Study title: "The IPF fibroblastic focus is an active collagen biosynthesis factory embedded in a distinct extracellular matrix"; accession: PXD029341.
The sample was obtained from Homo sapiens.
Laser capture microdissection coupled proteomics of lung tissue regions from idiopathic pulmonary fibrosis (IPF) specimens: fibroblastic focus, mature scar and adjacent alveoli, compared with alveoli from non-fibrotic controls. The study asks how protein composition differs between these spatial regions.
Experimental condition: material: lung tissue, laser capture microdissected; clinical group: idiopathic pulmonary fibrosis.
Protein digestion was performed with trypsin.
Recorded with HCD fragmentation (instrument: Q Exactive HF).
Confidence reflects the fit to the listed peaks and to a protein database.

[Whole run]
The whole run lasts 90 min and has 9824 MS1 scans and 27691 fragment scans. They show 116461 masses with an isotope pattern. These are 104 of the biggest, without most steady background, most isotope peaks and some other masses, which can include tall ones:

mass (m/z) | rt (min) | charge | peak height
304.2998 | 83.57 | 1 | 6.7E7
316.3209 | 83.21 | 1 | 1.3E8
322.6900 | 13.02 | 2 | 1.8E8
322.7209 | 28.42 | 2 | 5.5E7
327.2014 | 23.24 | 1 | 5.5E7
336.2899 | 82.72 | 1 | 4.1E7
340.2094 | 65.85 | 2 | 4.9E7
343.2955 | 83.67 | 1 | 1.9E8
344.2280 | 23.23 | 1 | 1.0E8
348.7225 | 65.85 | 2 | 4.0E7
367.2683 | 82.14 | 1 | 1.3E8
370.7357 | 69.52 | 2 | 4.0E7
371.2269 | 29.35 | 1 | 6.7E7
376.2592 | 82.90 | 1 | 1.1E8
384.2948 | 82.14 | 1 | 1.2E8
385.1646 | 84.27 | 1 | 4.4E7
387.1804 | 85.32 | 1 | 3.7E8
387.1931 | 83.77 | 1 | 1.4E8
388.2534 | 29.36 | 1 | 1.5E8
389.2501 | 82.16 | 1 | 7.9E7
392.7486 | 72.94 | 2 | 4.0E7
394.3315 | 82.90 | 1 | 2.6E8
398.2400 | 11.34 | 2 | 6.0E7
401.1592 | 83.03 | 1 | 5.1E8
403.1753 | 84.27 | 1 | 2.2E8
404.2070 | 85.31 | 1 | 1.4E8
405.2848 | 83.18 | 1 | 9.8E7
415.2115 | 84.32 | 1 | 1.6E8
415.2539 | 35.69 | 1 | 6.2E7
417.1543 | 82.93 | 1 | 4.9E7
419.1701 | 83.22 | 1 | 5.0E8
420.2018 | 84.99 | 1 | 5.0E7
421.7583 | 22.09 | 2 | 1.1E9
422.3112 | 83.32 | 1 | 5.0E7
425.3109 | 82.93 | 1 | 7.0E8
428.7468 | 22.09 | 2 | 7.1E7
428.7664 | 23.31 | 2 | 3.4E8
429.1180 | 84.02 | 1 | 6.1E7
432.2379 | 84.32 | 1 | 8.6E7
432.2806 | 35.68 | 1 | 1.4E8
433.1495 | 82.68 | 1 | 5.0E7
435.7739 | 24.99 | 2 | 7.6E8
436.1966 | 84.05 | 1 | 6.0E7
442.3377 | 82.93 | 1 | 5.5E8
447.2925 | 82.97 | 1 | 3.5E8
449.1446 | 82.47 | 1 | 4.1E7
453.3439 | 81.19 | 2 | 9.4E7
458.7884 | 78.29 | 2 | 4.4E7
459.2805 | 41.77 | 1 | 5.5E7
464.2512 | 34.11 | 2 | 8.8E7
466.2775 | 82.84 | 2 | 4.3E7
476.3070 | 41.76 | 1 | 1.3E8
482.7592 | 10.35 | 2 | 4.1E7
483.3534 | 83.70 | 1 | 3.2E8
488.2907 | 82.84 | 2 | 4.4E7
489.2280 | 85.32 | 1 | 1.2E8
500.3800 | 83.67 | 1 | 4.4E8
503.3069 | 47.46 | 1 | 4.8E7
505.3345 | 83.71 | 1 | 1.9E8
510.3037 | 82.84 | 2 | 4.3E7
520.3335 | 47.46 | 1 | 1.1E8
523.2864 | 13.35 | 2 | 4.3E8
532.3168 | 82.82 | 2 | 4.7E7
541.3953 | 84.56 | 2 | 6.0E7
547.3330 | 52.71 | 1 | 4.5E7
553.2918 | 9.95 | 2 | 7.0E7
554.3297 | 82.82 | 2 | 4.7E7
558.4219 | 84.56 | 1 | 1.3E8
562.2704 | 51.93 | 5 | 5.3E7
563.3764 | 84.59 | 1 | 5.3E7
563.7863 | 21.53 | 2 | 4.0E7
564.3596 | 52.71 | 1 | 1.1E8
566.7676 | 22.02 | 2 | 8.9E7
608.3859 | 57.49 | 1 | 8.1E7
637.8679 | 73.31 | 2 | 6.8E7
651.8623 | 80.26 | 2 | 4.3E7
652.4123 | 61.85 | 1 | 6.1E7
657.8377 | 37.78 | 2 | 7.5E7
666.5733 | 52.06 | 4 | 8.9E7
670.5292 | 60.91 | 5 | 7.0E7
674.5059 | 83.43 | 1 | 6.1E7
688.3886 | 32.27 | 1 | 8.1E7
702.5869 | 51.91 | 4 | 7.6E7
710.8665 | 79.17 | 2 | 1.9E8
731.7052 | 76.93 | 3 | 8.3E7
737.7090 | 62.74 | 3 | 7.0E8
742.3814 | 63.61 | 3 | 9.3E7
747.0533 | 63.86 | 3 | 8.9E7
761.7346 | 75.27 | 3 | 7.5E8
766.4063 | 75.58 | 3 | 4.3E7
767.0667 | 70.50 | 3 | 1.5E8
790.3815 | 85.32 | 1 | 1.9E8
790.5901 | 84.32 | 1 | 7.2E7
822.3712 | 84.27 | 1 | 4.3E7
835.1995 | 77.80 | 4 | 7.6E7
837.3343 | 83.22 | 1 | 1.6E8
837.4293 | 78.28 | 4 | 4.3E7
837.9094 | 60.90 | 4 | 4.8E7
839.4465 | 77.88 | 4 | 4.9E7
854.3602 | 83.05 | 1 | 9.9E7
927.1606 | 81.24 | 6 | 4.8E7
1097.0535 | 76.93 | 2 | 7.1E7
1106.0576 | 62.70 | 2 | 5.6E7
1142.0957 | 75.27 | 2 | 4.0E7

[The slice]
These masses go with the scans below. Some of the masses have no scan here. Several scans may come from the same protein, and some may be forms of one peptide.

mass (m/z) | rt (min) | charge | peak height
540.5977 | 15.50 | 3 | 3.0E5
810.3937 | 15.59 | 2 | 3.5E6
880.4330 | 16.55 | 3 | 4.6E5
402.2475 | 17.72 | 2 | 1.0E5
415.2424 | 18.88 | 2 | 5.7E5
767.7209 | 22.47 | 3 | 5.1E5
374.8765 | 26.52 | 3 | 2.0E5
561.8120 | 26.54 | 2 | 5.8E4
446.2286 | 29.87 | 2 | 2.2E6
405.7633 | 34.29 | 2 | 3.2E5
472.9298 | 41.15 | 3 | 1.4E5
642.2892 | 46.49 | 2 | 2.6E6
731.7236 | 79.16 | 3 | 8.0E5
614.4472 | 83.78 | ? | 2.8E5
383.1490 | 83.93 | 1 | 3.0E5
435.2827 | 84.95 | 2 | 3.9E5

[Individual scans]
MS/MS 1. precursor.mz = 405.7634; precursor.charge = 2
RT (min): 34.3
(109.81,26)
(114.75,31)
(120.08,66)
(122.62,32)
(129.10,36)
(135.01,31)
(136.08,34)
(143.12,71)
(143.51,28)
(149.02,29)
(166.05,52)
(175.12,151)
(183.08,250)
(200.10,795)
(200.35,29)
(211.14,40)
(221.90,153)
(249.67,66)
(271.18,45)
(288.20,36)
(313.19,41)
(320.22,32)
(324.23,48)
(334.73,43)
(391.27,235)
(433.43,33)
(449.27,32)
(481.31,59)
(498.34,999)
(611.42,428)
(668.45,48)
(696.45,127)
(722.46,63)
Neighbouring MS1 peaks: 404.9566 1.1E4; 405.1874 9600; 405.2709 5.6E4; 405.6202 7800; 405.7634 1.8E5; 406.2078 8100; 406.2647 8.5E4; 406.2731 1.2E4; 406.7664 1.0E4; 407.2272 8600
Assignments: y1 = 175.12, y2 = 288.20, y4 = 498.34, y4 2+ = 249.67, y5 = 611.42, b2 = 200.10, b3 = 313.19, y2-NH3 = 271.18, y4-NH3 = 481.31, y6-NH3 = 722.46, b2-NH3 = 183.08, internal IP = 211.14, internal IPI = 324.23
Match: AQIPILR
Probability: 60%
Protein: Apolipoprotein B-100 (APOB, P04114), if the peptide is right

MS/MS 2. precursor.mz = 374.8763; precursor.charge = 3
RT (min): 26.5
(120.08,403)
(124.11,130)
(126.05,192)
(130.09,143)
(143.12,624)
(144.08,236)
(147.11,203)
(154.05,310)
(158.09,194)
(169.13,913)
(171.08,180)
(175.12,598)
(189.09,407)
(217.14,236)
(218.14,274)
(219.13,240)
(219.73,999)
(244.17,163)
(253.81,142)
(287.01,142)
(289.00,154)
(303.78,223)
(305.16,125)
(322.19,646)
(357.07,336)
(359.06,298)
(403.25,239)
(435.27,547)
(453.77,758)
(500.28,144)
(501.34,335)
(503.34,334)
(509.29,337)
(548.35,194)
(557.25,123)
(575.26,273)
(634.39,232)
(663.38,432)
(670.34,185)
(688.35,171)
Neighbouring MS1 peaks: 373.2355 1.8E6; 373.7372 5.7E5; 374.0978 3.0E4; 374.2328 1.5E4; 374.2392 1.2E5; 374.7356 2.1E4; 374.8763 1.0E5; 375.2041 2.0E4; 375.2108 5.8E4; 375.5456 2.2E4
Assignments: y1 = 175.12, y2 = 322.19, y3 = 435.27, y3 2+ = 218.14, y4 = 548.35, y5 = 663.38, y6 2+ = 403.25, y7 2+ = 453.77, b5 = 575.26, b6 = 688.35, y1-NH3 = 158.09, y2-NH3 = 305.16, y8-H2O 2+ = 509.29, b5-H2O = 557.25, b6-H2O = 670.34, a2 = 189.09, internal TK[Methyl] = 244.17, immonium F = 120.08
Match: SETK[Methyl]DLLFR
Probability: 90%
Protein: Serotransferrin (TF, P02787)

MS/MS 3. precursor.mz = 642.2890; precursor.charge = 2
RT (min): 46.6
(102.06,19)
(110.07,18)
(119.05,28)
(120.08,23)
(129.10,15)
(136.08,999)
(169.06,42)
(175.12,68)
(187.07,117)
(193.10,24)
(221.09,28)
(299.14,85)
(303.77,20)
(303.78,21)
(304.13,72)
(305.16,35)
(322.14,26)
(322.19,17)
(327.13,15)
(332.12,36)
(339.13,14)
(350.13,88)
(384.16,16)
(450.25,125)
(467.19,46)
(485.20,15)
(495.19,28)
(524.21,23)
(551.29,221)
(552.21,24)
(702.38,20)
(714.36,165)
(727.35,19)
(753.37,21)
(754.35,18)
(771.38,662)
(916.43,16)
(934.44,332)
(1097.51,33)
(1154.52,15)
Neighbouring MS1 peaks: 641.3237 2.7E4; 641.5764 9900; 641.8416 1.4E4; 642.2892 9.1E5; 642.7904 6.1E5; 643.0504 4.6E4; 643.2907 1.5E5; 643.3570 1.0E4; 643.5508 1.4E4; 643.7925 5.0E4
Assignments: y1 = 175.12, y2 = 322.19, y4 = 450.25, y5 = 551.29, y6 = 714.36, y7 = 771.38, y8 = 934.44, y9 = 1097.51, y10 = 1154.52, b2 = 187.07, b3 = 350.13, y2-NH3 = 305.16, y7-H2O = 753.37, y7-NH3 = 754.35, y8-H2O = 916.43, b2-H2O = 169.06, b3-H2O = 332.12, b4-H2O = 495.19, b5-H2O = 552.21, a1 = 102.06, a3 = 322.14, internal GY-CO = 193.10, internal GY = 221.09, internal YY-CO = 299.14, internal YY = 327.13, internal GYY = 384.16, internal YGYT = 485.20, immonium F = 120.08, immonium Y = 136.08
Match: EGYYGYTGAFR
Probability: 99%
Protein: Serotransferrin (TF, P02787)

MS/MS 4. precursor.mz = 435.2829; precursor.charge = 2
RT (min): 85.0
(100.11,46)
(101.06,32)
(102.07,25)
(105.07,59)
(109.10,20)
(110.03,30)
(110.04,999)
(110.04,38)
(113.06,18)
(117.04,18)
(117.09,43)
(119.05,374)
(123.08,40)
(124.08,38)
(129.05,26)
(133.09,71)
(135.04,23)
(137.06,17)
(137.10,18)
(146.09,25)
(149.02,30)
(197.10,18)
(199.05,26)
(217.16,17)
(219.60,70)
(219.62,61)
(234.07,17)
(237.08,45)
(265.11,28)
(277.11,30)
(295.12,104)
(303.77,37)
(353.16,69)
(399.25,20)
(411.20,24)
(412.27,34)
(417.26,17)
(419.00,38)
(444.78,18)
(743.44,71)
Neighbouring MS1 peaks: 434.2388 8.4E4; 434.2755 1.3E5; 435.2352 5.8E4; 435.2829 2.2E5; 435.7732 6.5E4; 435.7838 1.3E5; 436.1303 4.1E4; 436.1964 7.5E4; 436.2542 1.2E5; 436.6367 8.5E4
Assignments: nothing assigned
Match: no peptide assigned

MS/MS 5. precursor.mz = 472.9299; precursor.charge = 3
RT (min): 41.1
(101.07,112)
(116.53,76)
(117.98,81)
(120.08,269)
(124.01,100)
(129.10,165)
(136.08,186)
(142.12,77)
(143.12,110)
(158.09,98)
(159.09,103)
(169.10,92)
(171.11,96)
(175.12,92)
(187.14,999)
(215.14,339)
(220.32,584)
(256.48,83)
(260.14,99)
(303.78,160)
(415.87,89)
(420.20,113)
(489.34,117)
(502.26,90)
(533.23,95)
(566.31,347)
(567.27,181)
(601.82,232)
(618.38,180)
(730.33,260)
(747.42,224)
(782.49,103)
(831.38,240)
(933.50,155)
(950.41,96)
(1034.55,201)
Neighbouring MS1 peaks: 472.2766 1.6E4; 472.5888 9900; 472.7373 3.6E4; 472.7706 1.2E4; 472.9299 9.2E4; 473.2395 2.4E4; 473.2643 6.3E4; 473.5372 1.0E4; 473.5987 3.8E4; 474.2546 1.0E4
Assignments: y4 = 489.34, y5 = 618.38, y6 = 747.42, y7 = 933.50, y8 = 1034.55, y9 2+ = 566.31, y10 2+ = 601.82, b2 = 215.14, y1-H2O = 129.10, a2 = 187.14, internal AP = 169.10, immonium W = 159.09
Match: TLAPTWEELSK[Methyl]K
Probability: 80%
Could also be: TLAPTWEELSKK[Methyl], 5%
Protein: Thioredoxin domain-containing protein 5 (TXNDC5, Q8NBS9)

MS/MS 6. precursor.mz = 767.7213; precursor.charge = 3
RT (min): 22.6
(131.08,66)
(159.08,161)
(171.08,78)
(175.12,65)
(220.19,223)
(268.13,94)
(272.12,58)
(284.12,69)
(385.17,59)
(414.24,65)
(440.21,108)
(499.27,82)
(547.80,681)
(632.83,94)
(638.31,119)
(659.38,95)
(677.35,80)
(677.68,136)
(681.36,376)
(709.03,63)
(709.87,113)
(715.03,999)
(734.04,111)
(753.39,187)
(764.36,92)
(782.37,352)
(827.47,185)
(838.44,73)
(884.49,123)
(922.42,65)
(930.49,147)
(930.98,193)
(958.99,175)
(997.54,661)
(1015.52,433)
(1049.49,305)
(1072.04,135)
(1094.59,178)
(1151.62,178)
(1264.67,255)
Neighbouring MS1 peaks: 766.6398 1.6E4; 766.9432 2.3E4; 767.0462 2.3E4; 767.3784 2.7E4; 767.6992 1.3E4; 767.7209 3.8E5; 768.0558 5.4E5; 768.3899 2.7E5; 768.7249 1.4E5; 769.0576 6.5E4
Assignments: y1 = 175.12, y6 = 659.38, y8 = 827.47, y8 2+ = 414.24, y9 = 884.49, y10 = 997.54, y10 2+ = 499.27, y11 = 1094.59, y11 2+ = 547.80, y12 = 1151.62, y13 = 1264.67, y13 2+ = 632.83, y14 2+ = 681.36, y15 2+ = 709.87, y16 2+ = 753.39, y18 2+ = 838.44, y20 2+ = 930.49, y21 2+ = 958.99, y22 2+ = 1015.52, y22 3+ = 677.35, y23 2+ = 1072.04, y23 3+ = 715.03, y24 3+ = 734.04, b2 = 159.08, b3 = 272.12, b4 = 385.17, b11-H2O = 922.42, a2 = 131.08, internal GP[Oxidation] = 171.08, internal P[Oxidation]GP = 268.13, internal GP[Oxidation]P[Oxidation] = 284.12, y22 3+ isotope = 677.68, y20 2+ isotope = 930.98
Match: TGP[Oxidation]P[Oxidation]GPSGISGPP[Oxidation]GPP[Oxidation]GPAGKEGLR
Probability: 90%
Protein: Collagen alpha-2(I) chain (COL1A2, P08123)

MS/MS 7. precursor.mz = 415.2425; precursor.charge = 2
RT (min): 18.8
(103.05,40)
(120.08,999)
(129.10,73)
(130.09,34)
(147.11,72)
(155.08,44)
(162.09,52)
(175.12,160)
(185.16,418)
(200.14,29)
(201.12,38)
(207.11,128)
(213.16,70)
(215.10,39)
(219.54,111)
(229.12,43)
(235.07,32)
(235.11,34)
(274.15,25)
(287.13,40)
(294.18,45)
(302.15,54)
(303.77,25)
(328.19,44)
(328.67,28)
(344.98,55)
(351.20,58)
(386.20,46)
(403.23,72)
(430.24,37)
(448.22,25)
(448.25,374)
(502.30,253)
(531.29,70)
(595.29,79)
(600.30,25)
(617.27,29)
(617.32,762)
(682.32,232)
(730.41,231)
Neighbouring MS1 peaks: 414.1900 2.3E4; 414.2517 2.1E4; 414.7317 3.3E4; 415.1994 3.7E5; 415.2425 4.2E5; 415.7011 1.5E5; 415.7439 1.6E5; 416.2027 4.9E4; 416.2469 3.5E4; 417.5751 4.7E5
Assignments: y1 = 175.12, y3 = 403.23, y4 = 502.30, y5 = 617.32, y6 = 730.41, b2 = 213.16, b3 = 328.19, y2-NH3 = 287.13, y3-NH3 = 386.20, y5-NH3 = 600.30, a2 = 185.16, internal LD-CO = 201.12, internal DV = 215.10, internal LD = 229.12
Match: VLDVVER
Probability: 99%
Protein: Laminin subunit beta-2 (LAMB2, P55268) (or a close relative)
Further peaks fit a co-eluting peptide: FSM[Oxidation]PGFK/2 at m/z 415.20, with y1 = 147.11, b2 = 235.11, y2 = 294.18, y3 = 351.20, y4 = 448.25, y5 = 595.29, y6 = 682.32

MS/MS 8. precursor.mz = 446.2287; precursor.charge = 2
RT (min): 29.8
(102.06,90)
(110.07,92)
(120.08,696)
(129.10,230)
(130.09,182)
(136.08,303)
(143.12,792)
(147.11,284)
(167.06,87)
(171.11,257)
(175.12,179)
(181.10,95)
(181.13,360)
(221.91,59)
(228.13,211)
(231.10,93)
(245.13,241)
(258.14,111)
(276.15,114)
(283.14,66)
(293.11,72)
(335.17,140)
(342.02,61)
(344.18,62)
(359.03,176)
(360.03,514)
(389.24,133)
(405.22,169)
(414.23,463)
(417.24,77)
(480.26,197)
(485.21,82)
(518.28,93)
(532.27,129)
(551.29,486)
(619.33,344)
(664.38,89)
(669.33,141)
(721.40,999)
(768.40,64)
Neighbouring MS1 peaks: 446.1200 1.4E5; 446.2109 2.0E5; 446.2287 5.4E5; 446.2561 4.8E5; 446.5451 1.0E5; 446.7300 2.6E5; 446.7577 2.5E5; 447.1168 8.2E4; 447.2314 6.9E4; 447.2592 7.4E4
Assignments: y1 = 147.11, y2 = 276.15, y3 = 389.24, y4 = 518.28, y1-H2O = 129.10, y1-NH3 = 130.09, y2-H2O = 258.14, b4-H2O = 485.21, immonium E = 102.06
Match: MELEIEK
Probability: 90%
Protein: Protein hinderin (KIAA1328, Q86T90)

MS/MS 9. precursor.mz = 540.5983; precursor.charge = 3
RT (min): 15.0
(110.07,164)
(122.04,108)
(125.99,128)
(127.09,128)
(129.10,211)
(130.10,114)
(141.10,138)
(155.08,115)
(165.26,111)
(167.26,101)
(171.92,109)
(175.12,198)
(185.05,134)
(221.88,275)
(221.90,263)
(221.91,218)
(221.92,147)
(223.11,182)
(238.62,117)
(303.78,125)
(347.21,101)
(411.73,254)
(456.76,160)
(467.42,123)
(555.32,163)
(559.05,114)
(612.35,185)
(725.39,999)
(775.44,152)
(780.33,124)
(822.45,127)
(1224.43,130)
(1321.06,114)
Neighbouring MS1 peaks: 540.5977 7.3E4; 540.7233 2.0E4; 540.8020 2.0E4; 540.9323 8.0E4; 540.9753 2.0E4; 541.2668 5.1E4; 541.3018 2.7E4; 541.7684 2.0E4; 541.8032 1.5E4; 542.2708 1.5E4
Assignments: y1 = 175.12, y5 = 555.32, y6 = 612.35, y7 = 725.39, y8 = 822.45, y8 2+ = 411.73, b2 = 155.08, b10-H2O = 780.33, a2 = 127.09
Match: GPNGEAGSAGPP[Oxidation]GPP[Oxidation]GLR
Probability: 35%
Protein: Collagen alpha-2(I) chain (COL1A2, P08123), if the peptide is right

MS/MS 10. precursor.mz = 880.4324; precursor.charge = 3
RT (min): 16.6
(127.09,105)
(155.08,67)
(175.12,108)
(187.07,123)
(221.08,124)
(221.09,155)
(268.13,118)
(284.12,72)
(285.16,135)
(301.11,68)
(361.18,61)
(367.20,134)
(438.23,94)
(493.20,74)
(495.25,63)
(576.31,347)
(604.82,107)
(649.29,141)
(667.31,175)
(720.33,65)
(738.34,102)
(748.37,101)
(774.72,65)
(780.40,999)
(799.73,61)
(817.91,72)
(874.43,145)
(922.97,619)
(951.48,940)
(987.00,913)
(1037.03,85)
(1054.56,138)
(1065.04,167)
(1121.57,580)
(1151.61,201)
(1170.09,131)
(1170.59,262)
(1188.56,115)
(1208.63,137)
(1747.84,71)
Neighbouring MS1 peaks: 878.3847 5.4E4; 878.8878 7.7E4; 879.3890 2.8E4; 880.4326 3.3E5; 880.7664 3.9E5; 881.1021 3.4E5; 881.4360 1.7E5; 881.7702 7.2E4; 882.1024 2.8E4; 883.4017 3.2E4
Assignments: y19 2+ = 874.43, y20 2+ = 922.97, y21 2+ = 951.48, y22 2+ = 987.00, b2 = 155.08, b8 = 667.31, b9 = 738.34, b8-H2O = 649.29, b9-H2O = 720.33, a2 = 127.09
Match: GPPGE[Methyl]SGAAGPTGPIGSRGPSGPPGPDGNK
Probability: 35%
Protein: Collagen alpha-2(I) chain (COL1A2, P08123), if the peptide is right

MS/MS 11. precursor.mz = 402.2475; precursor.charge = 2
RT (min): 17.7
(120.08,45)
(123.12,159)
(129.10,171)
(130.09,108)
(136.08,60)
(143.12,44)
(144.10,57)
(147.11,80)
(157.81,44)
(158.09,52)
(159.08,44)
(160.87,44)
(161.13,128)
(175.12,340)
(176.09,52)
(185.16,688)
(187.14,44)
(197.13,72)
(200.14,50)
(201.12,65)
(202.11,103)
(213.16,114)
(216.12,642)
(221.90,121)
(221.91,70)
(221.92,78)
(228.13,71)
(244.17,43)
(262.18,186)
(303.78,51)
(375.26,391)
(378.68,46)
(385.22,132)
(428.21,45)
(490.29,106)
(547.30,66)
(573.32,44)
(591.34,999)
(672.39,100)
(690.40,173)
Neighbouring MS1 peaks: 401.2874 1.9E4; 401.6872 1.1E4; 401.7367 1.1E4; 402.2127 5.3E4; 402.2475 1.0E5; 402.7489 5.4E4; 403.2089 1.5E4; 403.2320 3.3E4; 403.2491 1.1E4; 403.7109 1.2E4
Assignments: y1 = 147.11, y4 = 490.29, y5 = 591.34, y6 = 690.40, b2 = 213.16, y1-H2O = 129.10, y1-NH3 = 130.09, y5-H2O = 573.32, y6-H2O = 672.39, a2 = 185.16, internal VT = 201.12
Match: LVTLETK
Probability: 45%
Could also be: IVTLETK, 45%
Protein: FERM domain-containing protein 4B (FRMD4B, Q9Y2L6) (or a close relative)

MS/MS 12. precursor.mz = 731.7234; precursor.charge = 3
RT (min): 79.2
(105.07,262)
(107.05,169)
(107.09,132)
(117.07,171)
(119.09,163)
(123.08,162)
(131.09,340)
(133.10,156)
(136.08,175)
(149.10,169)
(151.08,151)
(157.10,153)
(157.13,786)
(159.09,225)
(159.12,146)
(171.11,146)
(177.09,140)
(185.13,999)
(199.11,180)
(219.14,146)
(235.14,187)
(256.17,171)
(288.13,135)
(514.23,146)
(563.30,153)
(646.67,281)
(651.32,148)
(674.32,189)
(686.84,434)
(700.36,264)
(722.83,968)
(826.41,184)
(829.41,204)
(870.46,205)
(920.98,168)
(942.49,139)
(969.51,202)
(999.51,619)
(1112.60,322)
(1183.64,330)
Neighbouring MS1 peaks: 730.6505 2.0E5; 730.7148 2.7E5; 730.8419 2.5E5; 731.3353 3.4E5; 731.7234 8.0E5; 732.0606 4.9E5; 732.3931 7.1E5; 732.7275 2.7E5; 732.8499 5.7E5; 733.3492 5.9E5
Assignments: y5 = 563.30, y6 = 700.36, y7 = 829.41, y8 = 942.49, y9 = 999.51, y10 = 1112.60, y11 = 1183.64, y15 2+ = 870.46, y16 2+ = 920.98, y17 2+ = 969.51, y17 3+ = 646.67, b2 = 185.13, b3 = 256.17, a2 = 157.13, internal LG = 171.11, internal PT = 199.11, internal TW = 288.13, internal PTWE = 514.23, immonium W = 159.09
Match: ALAPTWEQLALGLEHSETVK
Probability: 99%
Protein: Thioredoxin domain-containing protein 5 (TXNDC5, Q8NBS9)

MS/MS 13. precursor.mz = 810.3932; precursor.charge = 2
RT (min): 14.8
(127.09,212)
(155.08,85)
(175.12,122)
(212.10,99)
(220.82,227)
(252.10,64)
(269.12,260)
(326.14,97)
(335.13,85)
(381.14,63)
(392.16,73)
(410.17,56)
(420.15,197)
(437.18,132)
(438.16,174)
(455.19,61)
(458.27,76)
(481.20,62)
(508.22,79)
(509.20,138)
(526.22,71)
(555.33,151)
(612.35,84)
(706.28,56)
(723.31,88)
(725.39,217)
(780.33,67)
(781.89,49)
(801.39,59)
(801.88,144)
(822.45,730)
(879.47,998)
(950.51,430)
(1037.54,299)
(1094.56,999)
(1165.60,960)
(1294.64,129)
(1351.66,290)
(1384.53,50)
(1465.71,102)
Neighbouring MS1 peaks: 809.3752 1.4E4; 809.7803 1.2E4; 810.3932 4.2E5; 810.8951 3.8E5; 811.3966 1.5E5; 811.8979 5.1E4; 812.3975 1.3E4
Assignments: y1 = 175.12, y4 = 458.27, y5 = 555.33, y6 = 612.35, y7 = 725.39, y8 = 822.45, y9 = 879.47, y10 = 950.51, y11 = 1037.54, y12 = 1094.56, y13 = 1165.60, y14 = 1294.64, y15 = 1351.66, y16 = 1465.71, y17 2+ = 781.89, b2 = 155.08, b3 = 269.12, b4 = 326.14, b5 = 455.19, b6 = 526.22, b3-NH3 = 252.10, b5-H2O = 437.18, b5-NH3 = 438.16, b6-H2O = 508.22, b6-NH3 = 509.20, b9-H2O = 723.31, b10-H2O = 780.33, a2 = 127.09, precursor-H2O 2+ = 801.39, precursor-NH3 2+ = 801.88, internal PN = 212.10
Match: GPNGEAGSAGPP[Oxidation]GPP[Oxidation]GLR
Probability: 75%
Protein: Collagen alpha-2(I) chain (COL1A2, P08123), if the peptide is right

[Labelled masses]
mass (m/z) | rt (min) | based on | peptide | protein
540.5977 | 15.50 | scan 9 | GPNGEAGSAGPP[Oxidation]GPP[Oxidation]GLR (only a guess) | COL1A2, if the peptide is right
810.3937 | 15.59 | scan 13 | GPNGEAGSAGPP[Oxidation]GPP[Oxidation]GLR (uncertain) | COL1A2, if the peptide is right
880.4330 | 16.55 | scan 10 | GPPGE[Methyl]SGAAGPTGPIGSRGPSGPPGPDGNK (only a guess) | COL1A2, if the peptide is right
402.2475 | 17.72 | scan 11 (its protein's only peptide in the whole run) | LVTLETK (I or L uncertain) | FRMD4B (or a close relative) (rests on one peptide)
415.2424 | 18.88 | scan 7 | VLDVVER | LAMB2 (or a close relative)
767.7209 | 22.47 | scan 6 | TGP[Oxidation]P[Oxidation]GPSGISGPP[Oxidation]GPP[Oxidation]GPAGKEGLR | COL1A2
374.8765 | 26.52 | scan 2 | SETK[Methyl]DLLFR | TF
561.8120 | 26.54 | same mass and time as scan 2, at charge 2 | SETK[Methyl]DLLFR | TF
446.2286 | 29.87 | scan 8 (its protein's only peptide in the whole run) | MELEIEK | KIAA1328 (rests on one peptide)
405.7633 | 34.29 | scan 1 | AQIPILR (uncertain) | APOB, if the peptide is right
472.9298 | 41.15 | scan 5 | TLAPTWEELSK[Methyl]K (site uncertain) | TXNDC5
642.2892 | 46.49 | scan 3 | EGYYGYTGAFR | TF
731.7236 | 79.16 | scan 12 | ALAPTWEQLALGLEHSETVK | TXNDC5
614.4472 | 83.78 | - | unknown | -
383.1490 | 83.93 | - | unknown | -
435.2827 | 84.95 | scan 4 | unknown | -

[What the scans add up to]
- Scans 2 and 3: 2 peptides of Serotransferrin (TF, P02787). These scans cover residues 531-541 and 643-651 of its 698 residues.
- Scans 5 and 12: 2 peptides of Thioredoxin domain-containing protein 5 (TXNDC5, Q8NBS9). These scans cover residues 222-241 and 355-366 of its 432 residues.